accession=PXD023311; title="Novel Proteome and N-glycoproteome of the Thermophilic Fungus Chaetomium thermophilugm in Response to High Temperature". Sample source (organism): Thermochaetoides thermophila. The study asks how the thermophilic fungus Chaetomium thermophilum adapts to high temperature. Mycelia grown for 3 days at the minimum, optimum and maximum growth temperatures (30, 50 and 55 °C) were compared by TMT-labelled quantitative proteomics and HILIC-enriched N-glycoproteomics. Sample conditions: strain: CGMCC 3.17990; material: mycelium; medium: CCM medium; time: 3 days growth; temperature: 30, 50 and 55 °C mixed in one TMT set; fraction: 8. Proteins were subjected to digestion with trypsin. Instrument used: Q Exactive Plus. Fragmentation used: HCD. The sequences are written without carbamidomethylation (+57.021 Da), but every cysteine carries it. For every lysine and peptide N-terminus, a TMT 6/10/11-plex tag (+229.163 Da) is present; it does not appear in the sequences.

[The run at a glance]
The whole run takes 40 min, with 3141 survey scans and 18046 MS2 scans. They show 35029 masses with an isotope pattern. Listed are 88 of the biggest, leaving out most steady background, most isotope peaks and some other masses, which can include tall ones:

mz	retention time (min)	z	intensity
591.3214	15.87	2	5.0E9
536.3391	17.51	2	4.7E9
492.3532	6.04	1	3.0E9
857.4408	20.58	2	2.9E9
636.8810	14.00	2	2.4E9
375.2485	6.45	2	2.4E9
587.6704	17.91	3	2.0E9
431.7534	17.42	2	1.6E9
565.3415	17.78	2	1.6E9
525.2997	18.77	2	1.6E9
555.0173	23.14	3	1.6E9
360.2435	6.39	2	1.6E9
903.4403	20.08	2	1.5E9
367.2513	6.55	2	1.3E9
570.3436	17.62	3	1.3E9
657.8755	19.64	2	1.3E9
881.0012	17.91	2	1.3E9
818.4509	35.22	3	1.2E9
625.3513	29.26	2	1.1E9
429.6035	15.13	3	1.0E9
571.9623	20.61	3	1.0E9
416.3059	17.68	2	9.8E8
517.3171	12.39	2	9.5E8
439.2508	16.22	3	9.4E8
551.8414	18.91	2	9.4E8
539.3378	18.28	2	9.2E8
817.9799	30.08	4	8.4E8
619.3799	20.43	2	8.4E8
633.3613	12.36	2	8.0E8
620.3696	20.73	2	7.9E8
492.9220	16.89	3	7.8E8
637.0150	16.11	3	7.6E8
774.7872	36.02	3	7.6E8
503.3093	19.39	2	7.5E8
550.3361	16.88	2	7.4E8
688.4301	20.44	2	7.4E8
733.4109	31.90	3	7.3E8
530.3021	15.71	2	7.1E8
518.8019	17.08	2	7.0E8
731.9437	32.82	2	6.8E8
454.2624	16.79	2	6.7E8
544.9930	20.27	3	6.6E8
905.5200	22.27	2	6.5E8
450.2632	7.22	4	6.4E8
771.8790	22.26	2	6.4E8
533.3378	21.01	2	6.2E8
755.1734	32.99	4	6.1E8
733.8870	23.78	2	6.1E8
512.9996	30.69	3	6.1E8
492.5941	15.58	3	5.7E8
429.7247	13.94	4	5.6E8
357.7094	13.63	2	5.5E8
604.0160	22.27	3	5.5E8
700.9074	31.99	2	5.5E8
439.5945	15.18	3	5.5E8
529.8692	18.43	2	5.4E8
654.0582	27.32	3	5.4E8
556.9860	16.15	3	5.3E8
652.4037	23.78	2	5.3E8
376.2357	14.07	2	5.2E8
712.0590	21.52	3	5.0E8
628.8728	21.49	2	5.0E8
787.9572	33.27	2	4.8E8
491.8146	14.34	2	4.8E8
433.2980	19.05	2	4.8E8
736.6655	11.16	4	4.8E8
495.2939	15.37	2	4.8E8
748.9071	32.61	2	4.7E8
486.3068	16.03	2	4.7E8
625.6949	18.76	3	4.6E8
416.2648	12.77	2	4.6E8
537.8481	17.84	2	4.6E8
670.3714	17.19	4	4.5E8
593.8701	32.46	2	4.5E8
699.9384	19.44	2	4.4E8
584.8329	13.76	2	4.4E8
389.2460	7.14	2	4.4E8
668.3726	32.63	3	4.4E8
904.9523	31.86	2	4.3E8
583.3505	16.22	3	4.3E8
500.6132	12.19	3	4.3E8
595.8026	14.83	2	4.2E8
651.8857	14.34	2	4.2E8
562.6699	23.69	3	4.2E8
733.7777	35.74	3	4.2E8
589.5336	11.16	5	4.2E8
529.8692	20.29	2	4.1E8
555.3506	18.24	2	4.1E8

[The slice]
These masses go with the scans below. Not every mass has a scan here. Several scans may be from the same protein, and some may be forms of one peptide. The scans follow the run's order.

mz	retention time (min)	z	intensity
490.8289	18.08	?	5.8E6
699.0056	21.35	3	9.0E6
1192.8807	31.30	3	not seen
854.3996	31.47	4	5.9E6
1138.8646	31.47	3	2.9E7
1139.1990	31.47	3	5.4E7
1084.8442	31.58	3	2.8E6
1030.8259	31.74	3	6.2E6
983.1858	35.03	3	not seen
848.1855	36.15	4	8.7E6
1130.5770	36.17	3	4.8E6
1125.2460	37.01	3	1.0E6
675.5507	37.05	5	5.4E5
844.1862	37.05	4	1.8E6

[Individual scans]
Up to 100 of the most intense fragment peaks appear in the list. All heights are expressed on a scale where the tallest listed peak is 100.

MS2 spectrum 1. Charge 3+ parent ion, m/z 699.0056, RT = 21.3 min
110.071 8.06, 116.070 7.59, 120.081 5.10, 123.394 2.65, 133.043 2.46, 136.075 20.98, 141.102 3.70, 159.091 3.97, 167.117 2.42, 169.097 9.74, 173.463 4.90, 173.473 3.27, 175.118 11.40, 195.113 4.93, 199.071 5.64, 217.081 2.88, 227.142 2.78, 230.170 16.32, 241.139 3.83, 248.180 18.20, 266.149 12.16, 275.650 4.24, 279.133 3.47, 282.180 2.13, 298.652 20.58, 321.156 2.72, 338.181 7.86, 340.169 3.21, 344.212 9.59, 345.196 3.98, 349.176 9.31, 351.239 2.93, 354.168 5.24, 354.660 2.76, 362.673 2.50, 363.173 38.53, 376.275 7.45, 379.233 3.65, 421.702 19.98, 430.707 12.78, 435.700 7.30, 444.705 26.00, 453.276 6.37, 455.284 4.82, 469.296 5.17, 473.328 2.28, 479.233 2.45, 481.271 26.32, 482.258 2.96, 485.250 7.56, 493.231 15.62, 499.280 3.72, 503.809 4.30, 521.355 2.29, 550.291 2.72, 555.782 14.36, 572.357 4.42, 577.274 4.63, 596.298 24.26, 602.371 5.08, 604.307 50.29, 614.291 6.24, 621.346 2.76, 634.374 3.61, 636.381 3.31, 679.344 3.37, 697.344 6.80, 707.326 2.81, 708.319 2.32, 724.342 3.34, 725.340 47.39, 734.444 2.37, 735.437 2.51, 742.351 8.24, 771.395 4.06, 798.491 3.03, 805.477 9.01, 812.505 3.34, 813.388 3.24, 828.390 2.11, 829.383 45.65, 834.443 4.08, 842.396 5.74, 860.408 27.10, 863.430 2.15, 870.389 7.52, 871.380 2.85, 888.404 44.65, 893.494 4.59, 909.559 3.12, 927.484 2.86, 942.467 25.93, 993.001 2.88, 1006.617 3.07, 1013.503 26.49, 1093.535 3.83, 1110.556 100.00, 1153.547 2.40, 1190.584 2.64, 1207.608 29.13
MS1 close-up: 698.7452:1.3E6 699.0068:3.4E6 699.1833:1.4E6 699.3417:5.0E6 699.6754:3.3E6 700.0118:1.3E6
Marked peaks:
110.071  imm H
120.081  imm F
136.075  imm Y
141.102  int(PA-28)
167.117  int(PP-28)
169.097  int(PA)
175.118  y1
195.113  int(PP)
230.170  whole tag
241.139  b2^2+
266.149  int(PPA)
282.180  int(PAI)
298.652  b3^2+
321.156  y2-17
338.181  y2
344.212  b1
354.168  b4-18^2+
354.660  b4-17^2+
362.673  y5-18^2+
363.173  b4^2+
379.233  int(PPAI)
435.700  b5-18^2+
444.705  b5^2+
453.276  a2
481.271  b2
485.250  y3
493.231  b6^2+
555.782  y9^2+
577.274  b8^2+
596.298  b3
604.307  y10^2+
614.291  y4
697.344  a4
707.326  b4-18
708.319  b4-17
724.342  y5-18
725.340  b4
742.351  y5
829.383  y6
860.408  a5
870.389  b5-18
871.380  b5-17
888.404  b5
942.467  y7
1013.503  y8
1093.535  y9-17
1110.556  y9
1153.547  b8
1190.584  y10-17
1207.608  y10
Suggested sequence: NHN(+0.98)EYPPAISQEFYR
Confidence in the match: 0.98
Close rivals: none

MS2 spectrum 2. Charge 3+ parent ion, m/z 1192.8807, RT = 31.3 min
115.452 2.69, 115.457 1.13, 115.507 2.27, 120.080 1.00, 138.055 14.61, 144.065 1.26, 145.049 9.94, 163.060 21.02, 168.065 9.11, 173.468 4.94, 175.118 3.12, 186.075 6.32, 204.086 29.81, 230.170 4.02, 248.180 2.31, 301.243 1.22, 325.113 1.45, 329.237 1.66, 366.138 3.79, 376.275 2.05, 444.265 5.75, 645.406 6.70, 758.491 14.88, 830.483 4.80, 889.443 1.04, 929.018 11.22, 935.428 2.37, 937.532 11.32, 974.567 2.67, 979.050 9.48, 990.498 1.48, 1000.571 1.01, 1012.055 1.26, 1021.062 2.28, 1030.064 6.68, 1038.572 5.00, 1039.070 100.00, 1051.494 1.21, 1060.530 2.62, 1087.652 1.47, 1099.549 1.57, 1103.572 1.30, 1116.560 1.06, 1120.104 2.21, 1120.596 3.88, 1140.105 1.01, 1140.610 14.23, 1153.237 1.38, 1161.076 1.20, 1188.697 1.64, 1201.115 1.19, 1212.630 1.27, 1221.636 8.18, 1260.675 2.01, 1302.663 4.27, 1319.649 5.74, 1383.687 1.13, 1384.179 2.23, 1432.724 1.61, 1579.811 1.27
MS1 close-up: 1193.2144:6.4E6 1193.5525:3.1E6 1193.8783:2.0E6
Marked peaks:
120.080  imm F
138.055  HexNAc fragment
144.065  HexNAc fragment
168.065  HexNAc-2H2O
175.118  y1
186.075  HexNAc-H2O
204.086  HexNAc
230.170  whole tag
301.243  a1
329.237  b1
366.138  HexHexNAc
444.265  b2
645.406  y5
758.491  y6
937.532  Y0^2+
974.567  y8
1039.070  Y1^2+
1087.652  y9
1099.549  b8-17
1140.610  Y2^2+
1188.697  y10
1212.630  b9-17
1221.636  Y3^2+
1302.663  Y4^2+
1383.687  Y5^2+
1384.179  Y5^2+ isotope
Suggested sequence: VDN(+1702.58)QTLTDIPLFLR
Confidence in the match: 0.90
Close rivals: none

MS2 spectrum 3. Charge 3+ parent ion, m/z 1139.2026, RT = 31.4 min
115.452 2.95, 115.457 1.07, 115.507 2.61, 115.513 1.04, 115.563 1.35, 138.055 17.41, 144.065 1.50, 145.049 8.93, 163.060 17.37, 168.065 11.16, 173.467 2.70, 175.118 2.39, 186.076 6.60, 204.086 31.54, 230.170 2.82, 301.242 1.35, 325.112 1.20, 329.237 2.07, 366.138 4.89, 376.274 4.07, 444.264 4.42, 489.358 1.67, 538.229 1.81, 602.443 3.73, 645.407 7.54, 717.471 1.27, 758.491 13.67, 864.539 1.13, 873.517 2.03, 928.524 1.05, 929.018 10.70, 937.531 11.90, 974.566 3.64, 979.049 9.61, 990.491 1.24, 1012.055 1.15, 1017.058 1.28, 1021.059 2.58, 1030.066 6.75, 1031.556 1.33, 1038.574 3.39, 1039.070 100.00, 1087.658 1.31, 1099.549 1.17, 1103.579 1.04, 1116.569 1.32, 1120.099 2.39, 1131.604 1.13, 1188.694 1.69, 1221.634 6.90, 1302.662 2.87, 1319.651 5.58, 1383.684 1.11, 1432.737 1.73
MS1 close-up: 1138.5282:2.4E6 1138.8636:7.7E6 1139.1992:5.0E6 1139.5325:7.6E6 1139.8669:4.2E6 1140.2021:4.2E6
Marked peaks:
138.055  HexNAc fragment
144.065  HexNAc fragment
168.065  HexNAc-2H2O
175.118  y1
186.076  HexNAc-H2O
204.086  HexNAc
230.170  whole tag
301.242  a1
329.237  b1
366.138  HexHexNAc
444.264  b2
645.407  y5
758.491  y6
873.517  y7
937.531  Y0^2+
974.566  y8
1039.070  Y1^2+
1099.549  b8-17
1116.569  b8
1188.694  y10
1221.634  Y3^2+
1302.662  Y4^2+
1383.684  Y5^2+
Suggested sequence: VDN(+1540.53)QTLTDIPLFLR via the M+1 peak
Confidence in the match: 0.90
Close rivals: none

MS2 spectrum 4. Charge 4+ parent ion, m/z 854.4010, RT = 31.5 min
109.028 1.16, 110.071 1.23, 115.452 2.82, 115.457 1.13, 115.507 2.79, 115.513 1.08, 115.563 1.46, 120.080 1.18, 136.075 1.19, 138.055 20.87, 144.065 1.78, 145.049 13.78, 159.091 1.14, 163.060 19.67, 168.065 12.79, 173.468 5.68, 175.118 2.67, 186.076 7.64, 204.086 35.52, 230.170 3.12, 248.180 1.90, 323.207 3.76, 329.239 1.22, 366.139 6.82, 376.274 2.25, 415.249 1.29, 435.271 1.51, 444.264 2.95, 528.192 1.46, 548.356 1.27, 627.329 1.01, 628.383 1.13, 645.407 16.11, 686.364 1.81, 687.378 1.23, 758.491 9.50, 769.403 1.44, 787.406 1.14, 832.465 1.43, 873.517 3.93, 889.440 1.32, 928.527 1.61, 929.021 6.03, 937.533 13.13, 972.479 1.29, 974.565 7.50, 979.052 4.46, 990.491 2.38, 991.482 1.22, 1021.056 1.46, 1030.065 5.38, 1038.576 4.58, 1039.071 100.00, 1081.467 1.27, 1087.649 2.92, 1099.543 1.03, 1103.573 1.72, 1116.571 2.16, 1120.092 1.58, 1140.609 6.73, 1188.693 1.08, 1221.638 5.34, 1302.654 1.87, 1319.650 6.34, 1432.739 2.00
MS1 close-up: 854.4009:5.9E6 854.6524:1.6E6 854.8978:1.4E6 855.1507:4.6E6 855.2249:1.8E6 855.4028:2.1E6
Marked peaks:
120.080  imm F
138.055  HexNAc fragment
144.065  HexNAc fragment
168.065  HexNAc-2H2O
175.118  y1
186.076  HexNAc-H2O
204.086  HexNAc
230.170  whole tag
323.207  y5^2+
329.239  b1
366.139  HexHexNAc
435.271  y3
444.264  b2
528.192  Hex2HexNAc
548.356  y4
628.383  y5-17
645.407  y5
686.364  b4
758.491  y6
769.403  b5-18
787.406  b5
873.517  y7
937.533  Y0^2+
974.565  y8
1039.071  Y1^2+
1087.649  y9
1099.543  b8-17
1116.571  b8
1140.609  Y2^2+
1188.693  y10
1221.638  Y3^2+
1302.654  Y4^2+
Suggested sequence: VDN(+1540.53)QTLTDIPLFLR
Confidence in the match: 0.90
Close rivals: none

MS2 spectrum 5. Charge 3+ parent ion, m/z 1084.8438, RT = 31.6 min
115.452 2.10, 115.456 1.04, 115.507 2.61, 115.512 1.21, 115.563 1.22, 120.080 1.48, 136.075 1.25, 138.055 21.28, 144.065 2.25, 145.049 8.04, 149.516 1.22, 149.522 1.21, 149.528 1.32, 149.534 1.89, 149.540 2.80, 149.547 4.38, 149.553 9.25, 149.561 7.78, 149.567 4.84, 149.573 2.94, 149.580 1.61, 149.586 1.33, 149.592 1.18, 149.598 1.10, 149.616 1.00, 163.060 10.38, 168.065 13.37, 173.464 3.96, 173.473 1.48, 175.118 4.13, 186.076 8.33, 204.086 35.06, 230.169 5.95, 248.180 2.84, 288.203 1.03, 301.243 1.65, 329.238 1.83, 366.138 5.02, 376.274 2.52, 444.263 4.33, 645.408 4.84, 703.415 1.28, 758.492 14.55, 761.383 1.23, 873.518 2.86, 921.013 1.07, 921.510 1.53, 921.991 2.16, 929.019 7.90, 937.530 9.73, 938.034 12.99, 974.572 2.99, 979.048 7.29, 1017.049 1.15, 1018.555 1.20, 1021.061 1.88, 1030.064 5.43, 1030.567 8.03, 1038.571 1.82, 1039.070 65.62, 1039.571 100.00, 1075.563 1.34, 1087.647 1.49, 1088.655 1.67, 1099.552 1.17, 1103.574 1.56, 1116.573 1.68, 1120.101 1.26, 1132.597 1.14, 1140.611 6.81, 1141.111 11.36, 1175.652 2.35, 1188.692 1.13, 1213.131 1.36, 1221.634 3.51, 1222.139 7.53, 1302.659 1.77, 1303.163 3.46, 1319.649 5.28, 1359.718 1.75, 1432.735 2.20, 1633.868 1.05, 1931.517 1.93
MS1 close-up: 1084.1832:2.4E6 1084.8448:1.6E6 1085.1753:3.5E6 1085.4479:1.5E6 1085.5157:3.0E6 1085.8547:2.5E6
Marked peaks:
120.080  imm F
138.055  HexNAc fragment
144.065  HexNAc fragment
168.065  HexNAc-2H2O
175.118  y1
186.076  HexNAc-H2O
204.086  HexNAc
230.169  whole tag
288.203  y2
301.243  a1
329.238  b1
366.138  HexHexNAc
444.263  b2
645.408  y5
758.492  y6
873.518  y7
937.530  Y0^2+
938.034  Y0^2+ isotope
974.572  y8
1039.070  Y1^2+
1039.571  Y1^2+ isotope
1087.647  y9
1088.655  y9 isotope
1099.552  b8-17
1116.573  b8
1140.611  Y2^2+
1141.111  Y2^2+ isotope
1188.692  y10
1221.634  Y3^2+
1222.139  Y3^2+ isotope
1302.659  Y4^2+
1303.163  Y4^2+ isotope
Suggested sequence: VDN(+1378.48)QTLTDIPLFLR
Confidence in the match: 0.90
Close rivals: none

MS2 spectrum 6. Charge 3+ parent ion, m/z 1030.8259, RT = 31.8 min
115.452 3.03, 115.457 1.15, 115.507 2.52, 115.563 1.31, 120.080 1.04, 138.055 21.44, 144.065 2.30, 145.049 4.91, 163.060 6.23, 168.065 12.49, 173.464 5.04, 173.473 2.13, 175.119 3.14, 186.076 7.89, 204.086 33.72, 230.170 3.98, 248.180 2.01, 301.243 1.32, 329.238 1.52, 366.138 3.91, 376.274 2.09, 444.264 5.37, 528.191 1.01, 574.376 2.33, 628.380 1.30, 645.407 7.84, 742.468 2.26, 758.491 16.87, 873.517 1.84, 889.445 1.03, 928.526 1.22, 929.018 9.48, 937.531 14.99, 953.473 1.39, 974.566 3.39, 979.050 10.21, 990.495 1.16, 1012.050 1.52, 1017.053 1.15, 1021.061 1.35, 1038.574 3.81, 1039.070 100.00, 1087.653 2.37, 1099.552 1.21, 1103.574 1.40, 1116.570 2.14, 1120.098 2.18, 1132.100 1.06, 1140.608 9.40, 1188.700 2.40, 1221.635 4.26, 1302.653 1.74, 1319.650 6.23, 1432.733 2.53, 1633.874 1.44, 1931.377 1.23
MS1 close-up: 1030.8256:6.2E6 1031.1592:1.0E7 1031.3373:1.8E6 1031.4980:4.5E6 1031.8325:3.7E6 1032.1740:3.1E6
Marked peaks:
120.080  imm F
138.055  HexNAc fragment
144.065  HexNAc fragment
168.065  HexNAc-2H2O
175.119  y1
186.076  HexNAc-H2O
204.086  HexNAc
230.170  whole tag
301.243  a1
329.238  b1
366.138  HexHexNAc
444.264  b2
528.191  Hex2HexNAc
628.380  y5-17
645.407  y5
758.491  y6
873.517  y7
937.531  Y0^2+
974.566  y8
1039.070  Y1^2+
1087.653  y9
1099.552  b8-17
1116.570  b8
1140.608  Y2^2+
1188.700  y10
1221.635  Y3^2+
1302.653  Y4^2+
Suggested sequence: VDN(+1216.42)QTLTDIPLFLR
Confidence in the match: 0.90
Close rivals: none

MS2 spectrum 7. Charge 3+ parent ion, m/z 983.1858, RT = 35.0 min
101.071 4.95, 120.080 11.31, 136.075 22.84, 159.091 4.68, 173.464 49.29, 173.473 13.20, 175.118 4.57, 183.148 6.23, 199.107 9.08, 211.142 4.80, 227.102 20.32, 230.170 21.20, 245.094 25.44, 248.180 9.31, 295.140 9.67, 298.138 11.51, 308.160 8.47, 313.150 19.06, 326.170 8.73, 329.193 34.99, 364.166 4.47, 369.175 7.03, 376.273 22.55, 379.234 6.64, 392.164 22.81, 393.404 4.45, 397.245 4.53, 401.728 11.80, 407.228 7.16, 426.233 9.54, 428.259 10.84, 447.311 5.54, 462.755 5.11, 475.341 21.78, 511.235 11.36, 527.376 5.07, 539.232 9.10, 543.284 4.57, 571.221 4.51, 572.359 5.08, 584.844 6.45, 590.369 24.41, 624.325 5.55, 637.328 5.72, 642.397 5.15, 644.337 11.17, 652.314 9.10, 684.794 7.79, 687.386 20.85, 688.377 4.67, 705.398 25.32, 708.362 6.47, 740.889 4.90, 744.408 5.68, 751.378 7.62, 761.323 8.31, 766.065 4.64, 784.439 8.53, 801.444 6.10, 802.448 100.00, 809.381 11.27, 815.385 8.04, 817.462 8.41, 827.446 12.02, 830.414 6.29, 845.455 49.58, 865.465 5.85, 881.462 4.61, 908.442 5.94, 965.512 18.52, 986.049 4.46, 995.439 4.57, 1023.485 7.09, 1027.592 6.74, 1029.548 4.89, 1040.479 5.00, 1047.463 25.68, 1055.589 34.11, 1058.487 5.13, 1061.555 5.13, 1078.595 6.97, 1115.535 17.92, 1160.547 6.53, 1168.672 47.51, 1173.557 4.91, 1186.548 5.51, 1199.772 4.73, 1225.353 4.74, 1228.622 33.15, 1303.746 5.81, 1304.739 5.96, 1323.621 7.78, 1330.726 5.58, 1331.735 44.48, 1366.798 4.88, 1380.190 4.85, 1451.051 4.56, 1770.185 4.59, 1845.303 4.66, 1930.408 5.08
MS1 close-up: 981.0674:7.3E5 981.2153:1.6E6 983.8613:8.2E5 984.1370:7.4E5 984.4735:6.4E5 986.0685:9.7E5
Marked peaks:
101.071  imm Q
120.080  imm F
136.075  imm Y
183.148  int(PI-28)
199.107  int(TP)
211.142  int(PI)
230.170  whole tag
245.094  int(PM(+15.99))
376.273  y1
392.164  int(PM(+15.99)F)
401.728  y5^2+
475.341  y2
539.232  int(PM(+15.99)FF)
572.359  b3
590.369  y3
652.314  int(PM(+15.99)FFL)
687.386  b4
705.398  y4
744.408  b5
751.378  y10-18^2+
784.439  y5-18
802.448  y5
817.462  a6
827.446  b6-18
845.455  b6
965.512  y6
1027.592  a8
1055.589  b8
1078.595  y7
1168.672  b9
1303.746  a10
1304.739  a10 isotope
1331.735  b10
Suggested sequence: QTLDGTPILYPM(+15.99)FFLYPN(+0.98)DVK
Confidence in the match: 0.98
Close rivals: none

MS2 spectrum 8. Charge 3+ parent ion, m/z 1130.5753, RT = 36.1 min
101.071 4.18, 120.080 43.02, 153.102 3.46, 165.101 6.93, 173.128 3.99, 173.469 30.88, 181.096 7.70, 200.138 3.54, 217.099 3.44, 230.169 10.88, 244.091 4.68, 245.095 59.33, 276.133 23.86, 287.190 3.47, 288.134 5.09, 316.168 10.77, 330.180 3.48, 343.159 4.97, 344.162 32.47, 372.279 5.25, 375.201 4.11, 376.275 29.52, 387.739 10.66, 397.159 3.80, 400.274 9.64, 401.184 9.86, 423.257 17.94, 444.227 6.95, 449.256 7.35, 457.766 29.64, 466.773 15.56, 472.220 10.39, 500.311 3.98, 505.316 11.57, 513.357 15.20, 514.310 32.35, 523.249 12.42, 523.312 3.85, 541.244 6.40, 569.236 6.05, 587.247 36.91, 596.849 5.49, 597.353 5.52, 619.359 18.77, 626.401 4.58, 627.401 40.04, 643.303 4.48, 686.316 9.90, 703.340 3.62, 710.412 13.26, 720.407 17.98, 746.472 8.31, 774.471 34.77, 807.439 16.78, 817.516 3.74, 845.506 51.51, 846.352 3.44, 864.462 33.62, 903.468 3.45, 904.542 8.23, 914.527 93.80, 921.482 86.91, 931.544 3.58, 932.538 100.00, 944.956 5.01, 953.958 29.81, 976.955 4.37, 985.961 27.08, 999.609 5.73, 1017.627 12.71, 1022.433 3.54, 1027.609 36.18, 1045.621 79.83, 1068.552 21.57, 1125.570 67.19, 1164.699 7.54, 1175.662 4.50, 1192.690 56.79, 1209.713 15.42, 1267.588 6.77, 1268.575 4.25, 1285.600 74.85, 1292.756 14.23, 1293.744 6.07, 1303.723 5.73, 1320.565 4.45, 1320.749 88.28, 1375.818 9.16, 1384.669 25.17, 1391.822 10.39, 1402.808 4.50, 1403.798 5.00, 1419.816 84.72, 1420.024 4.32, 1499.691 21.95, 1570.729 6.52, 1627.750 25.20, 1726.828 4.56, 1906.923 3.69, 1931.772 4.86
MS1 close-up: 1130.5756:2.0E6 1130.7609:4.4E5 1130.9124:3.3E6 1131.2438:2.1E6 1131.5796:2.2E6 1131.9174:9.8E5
Marked peaks:
101.071  imm Q
120.080  imm F
217.099  int(PM(+15.99)-28)
230.169  whole tag
244.091  int(NE)
245.095  int(PM(+15.99))
276.133  int(FQ)
287.190  b1
343.159  int(VGAD)
344.162  int(VPM(+15.99))
372.279  a2
375.201  int(LNF)
376.275  y1
400.274  b2
401.184  int(PM(+15.99)VG)
472.220  int(QVPM(+15.99))
505.316  y2
513.357  b3
587.247  int(PM(+15.99)VGAD)
619.359  y3
627.401  b4
643.303  y10^2+
720.407  y4
746.472  a5
774.471  b5
807.439  y5
817.516  a6
845.506  b6
864.462  y6
903.468  y7-18
904.542  a7
914.527  b7-18
921.482  y7
932.538  b7
953.958  y17-64^2+
976.955  y17-18^2+
985.961  y17^2+
1017.627  a8
1027.609  b8-18
1045.621  b8
1068.552  y8
1125.570  y9
1164.699  a9
1175.662  b9-17
1192.690  b9
1267.588  y10-18
1268.575  y10-17
1285.600  y10
1292.756  a10
1303.723  b10-17
1320.749  b10
1384.669  y11
1391.822  a11
1419.816  b11
1499.691  y12
1570.729  y13
1627.750  y14
1726.828  y15
1906.923  y17-64
Suggested sequence: GILNFASIFQVPM(+15.99)VGADVCGFGGSTNEK
Confidence in the match: 0.99
Close rivals: none

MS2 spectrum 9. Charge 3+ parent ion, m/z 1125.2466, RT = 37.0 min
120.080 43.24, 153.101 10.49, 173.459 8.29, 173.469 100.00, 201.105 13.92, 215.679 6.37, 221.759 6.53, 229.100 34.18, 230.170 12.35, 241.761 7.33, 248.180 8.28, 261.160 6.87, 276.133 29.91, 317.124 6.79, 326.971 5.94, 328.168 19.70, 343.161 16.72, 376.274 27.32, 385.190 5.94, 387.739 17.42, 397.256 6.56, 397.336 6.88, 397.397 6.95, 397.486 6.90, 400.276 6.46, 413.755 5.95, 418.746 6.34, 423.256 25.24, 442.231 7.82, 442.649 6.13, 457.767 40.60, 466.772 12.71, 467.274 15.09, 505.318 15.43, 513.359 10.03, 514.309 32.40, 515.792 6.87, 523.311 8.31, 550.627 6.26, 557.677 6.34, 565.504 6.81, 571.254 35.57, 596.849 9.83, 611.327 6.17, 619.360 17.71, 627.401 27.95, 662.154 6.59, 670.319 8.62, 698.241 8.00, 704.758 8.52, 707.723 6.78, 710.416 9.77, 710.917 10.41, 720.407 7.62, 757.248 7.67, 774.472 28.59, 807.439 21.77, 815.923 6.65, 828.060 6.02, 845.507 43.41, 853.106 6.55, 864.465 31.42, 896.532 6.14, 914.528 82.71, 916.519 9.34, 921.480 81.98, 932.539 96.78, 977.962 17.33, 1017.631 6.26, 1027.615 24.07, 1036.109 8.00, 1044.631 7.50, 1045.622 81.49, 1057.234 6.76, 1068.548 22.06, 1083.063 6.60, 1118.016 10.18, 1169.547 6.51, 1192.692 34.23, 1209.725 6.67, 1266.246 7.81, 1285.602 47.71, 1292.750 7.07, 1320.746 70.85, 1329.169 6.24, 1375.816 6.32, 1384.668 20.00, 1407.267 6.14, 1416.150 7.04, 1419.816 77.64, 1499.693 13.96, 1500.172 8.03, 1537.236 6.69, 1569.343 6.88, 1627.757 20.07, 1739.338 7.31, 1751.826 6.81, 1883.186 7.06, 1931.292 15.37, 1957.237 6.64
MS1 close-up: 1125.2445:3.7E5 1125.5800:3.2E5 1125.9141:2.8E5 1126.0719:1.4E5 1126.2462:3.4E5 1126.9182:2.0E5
Relative to scan 8, the neutral mass is about 15.99 Da lighter. The peaks in common include that scan's y5, y6, y7, y8, y10, y11, y12 and y14. Shifted by that mass, divided by the ion's charge: that scan's y17^2+ to 977.962.
Marked peaks:
120.080  imm F
201.105  int(PM-28)
229.100  int(PM)
230.170  whole tag
261.160  int(IF)
276.133  int(FQ)
328.168  int(VPM)
343.161  int(VGAD)
376.274  y1
385.190  int(PMVG)
400.276  b2
505.318  y2
513.359  b3
571.254  int(PMVGAD)
619.360  y3
627.401  b4
720.407  y4
774.472  b5
807.439  y5
845.507  b6
864.465  y6
914.528  b7-18
921.480  y7
932.539  b7
977.962  y17^2+
1017.631  a8
1027.615  b8-18
1045.622  b8
1068.548  y8
1192.692  b9
1285.602  y10
1292.750  a10
1320.746  b10
1384.668  y11
1419.816  b11
1499.693  y12
1627.757  y14
Suggested sequence: GILNFASIFQVPMVGADVCGFGGSTNEK
Confidence in the match: 0.99
Close rivals: none

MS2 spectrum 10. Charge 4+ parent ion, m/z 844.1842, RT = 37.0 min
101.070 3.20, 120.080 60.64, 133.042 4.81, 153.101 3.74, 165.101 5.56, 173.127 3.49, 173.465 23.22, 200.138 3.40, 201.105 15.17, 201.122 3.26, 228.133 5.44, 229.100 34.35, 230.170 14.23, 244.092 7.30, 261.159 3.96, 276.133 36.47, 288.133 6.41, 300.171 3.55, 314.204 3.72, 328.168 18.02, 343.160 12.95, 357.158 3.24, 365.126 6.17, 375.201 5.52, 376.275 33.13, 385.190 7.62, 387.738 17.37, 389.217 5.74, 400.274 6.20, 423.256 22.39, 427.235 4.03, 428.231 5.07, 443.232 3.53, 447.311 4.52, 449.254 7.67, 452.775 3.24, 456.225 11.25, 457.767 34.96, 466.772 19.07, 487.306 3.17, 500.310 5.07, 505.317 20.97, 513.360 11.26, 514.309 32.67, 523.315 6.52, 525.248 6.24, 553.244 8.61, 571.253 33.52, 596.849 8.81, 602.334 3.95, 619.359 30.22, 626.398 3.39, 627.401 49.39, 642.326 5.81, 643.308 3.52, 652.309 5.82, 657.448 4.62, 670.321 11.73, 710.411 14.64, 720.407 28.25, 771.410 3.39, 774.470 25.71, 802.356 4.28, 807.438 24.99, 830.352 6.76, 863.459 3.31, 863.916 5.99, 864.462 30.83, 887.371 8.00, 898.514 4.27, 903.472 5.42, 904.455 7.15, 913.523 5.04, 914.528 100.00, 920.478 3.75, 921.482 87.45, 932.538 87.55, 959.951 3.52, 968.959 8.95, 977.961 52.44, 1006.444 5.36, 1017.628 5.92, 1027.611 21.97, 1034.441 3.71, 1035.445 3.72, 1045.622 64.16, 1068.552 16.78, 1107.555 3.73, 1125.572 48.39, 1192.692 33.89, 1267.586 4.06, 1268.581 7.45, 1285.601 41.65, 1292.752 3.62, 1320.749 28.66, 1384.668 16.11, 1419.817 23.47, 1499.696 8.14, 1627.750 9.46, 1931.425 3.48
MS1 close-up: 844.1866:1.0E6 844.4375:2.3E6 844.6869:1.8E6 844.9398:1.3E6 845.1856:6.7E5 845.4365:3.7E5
The same neutral mass as scan 9, at another charge and at about the same time. Shared peaks include that scan's y6, y7, y8, y10, y11, y12, y14 and y17^2+.
Marked peaks:
101.070  imm Q
120.080  imm F
133.042  imm C(cam)
173.127  int(SI-28)
200.138  int(LN-28)
201.105  int(PM-28)
201.122  int(SI)
228.133  int(LN)
229.100  int(PM)
230.170  whole tag
244.092  int(NE)
261.159  int(IF)
276.133  int(FQ)
328.168  int(VPM)
343.160  int(VGAD)
365.126  int(CGF)
375.201  int(LNF)
376.275  y1
385.190  int(PMVG)
389.217  int(IFQ)
400.274  b2
427.235  int(VPMV)
456.225  int(QVPM)
487.306  y2-18
505.317  y2
513.360  b3
571.253  int(PMVGAD)
602.334  y3-17
619.359  y3
627.401  b4
643.308  y10^2+
720.407  y4
774.470  b5
807.438  y5
863.916  y15^2+
864.462  y6
903.472  y7-18
904.455  y7-17
914.528  b7-18
921.482  y7
932.538  b7
968.959  y17-18^2+
977.961  y17^2+
1017.628  a8
1027.611  b8-18
1045.622  b8
1068.552  y8
1107.555  y9-18
1125.572  y9
1192.692  b9
1267.586  y10-18
1268.581  y10-17
1285.601  y10
1292.752  a10
1320.749  b10
1384.668  y11
1419.817  b11
1499.696  y12
1627.750  y14
Suggested sequence: GILNFASIFQVPMVGADVCGFGGSTNEK
Confidence in the match: 0.99
Close rivals: none

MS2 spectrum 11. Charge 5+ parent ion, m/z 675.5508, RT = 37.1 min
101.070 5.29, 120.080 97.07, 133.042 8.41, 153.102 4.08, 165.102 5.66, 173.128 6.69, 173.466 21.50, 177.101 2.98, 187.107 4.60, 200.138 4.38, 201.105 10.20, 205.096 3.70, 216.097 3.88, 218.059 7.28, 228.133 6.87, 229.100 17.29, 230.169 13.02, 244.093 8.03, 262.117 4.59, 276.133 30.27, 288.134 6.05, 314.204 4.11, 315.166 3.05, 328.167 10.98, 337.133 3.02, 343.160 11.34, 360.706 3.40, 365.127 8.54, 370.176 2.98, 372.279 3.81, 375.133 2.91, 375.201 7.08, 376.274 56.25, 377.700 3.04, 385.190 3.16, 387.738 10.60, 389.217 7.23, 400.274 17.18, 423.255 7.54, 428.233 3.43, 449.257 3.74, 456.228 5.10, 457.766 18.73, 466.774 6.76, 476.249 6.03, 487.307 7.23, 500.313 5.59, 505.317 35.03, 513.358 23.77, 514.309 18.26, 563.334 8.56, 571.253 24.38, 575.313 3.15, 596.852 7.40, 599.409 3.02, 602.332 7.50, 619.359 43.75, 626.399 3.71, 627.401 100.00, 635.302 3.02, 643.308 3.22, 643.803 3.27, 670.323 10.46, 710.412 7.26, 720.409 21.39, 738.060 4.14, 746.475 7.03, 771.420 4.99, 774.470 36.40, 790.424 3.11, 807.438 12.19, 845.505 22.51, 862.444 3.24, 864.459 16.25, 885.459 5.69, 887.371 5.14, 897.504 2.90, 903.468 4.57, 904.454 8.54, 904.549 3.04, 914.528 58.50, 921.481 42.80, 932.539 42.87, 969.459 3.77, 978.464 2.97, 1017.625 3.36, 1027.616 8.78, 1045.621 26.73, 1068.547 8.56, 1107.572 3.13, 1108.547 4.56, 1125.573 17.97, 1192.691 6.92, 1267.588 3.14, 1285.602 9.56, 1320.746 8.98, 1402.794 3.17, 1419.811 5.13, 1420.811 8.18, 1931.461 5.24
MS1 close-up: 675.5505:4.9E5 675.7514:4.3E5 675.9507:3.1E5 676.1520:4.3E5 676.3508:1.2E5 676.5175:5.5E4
The same neutral mass as scan 9, in a different charge state and at about the same time. Shared peaks include that scan's y2, y3, y4, y5, y6, y7, y8 and y10.
Marked peaks:
101.070  imm Q
120.080  imm F
133.042  imm C(cam)
177.101  int(GF-28)
200.138  int(LN-28)
201.105  int(PM-28)
205.096  int(GF)
216.097  int(TN)
218.059  int(CG)
228.133  int(LN)
229.100  int(PM)
230.169  whole tag
244.093  int(NE)
262.117  int(NF)
276.133  int(FQ)
328.167  int(VPM)
343.160  int(VGAD)
360.706  y4^2+
365.127  int(CGF)
372.279  a2
375.133  int(DVC)
375.201  int(LNF)
376.274  y1
385.190  int(PMVG)
389.217  int(IFQ)
400.274  b2
456.228  int(QVPM)
476.249  int(SIFQ)
487.307  y2-18
505.317  y2
513.358  b3
571.253  int(PMVGAD)
599.409  a4
602.332  y3-17
619.359  y3
627.401  b4
643.308  y10^2+
720.409  y4
746.475  a5
774.470  b5
807.438  y5
845.505  b6
864.459  y6
903.468  y7-18
904.454  y7-17
904.549  a7
914.528  b7-18
921.481  y7
932.539  b7
1017.625  a8
1027.616  b8-18
1045.621  b8
1068.547  y8
1108.547  y9-17
1125.573  y9
1192.691  b9
1267.588  y10-18
1285.602  y10
1320.746  b10
1402.794  b11-17
1419.811  b11
1420.811  b11 isotope
Suggested sequence: GILNFASIFQVPMVGADVCGFGGSTNEK
Confidence in the match: 0.99
Close rivals: none

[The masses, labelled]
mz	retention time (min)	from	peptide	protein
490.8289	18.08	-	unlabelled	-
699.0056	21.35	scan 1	NHN(+0.98)EYPPAISQEFYR	Probable alpha/beta-glucosidase agdC (G0SD45)
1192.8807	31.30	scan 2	VDN(+1702.58)QTLTDIPLFLR	Probable alpha/beta-glucosidase agdC (G0SD45)
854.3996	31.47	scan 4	VDN(+1540.53)QTLTDIPLFLR	Probable alpha/beta-glucosidase agdC (G0SD45)
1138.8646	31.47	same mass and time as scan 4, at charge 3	VDN(+1540.53)QTLTDIPLFLR	Probable alpha/beta-glucosidase agdC (G0SD45)
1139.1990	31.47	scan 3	VDN(+1540.53)QTLTDIPLFLR via the M+1 peak	Probable alpha/beta-glucosidase agdC (G0SD45)
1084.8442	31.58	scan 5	VDN(+1378.48)QTLTDIPLFLR	Probable alpha/beta-glucosidase agdC (G0SD45)
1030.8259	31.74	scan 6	VDN(+1216.42)QTLTDIPLFLR	Probable alpha/beta-glucosidase agdC (G0SD45)
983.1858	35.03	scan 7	QTLDGTPILYPM(+15.99)FFLYPN(+0.98)DVK	Probable alpha/beta-glucosidase agdC (G0SD45)
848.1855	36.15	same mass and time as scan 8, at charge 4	GILNFASIFQVPM(+15.99)VGADVCGFGGSTNEK	Probable alpha/beta-glucosidase agdC (G0SD45)
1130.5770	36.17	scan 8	GILNFASIFQVPM(+15.99)VGADVCGFGGSTNEK	Probable alpha/beta-glucosidase agdC (G0SD45)
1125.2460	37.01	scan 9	GILNFASIFQVPMVGADVCGFGGSTNEK	Probable alpha/beta-glucosidase agdC (G0SD45)
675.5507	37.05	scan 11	GILNFASIFQVPMVGADVCGFGGSTNEK	Probable alpha/beta-glucosidase agdC (G0SD45)
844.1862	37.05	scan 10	GILNFASIFQVPMVGADVCGFGGSTNEK	Probable alpha/beta-glucosidase agdC (G0SD45)

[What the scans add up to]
- Scans 1, 2, 3, 4, 5, 6, 7, 8, 9, 10 and 11: 4 peptides of Probable alpha/beta-glucosidase agdC (CTHT_0050770, G0SD45, Chaetomium thermophilum). These scans cover residues 634-661, 678-692, 721-741 and 795-808 of its 926 residues.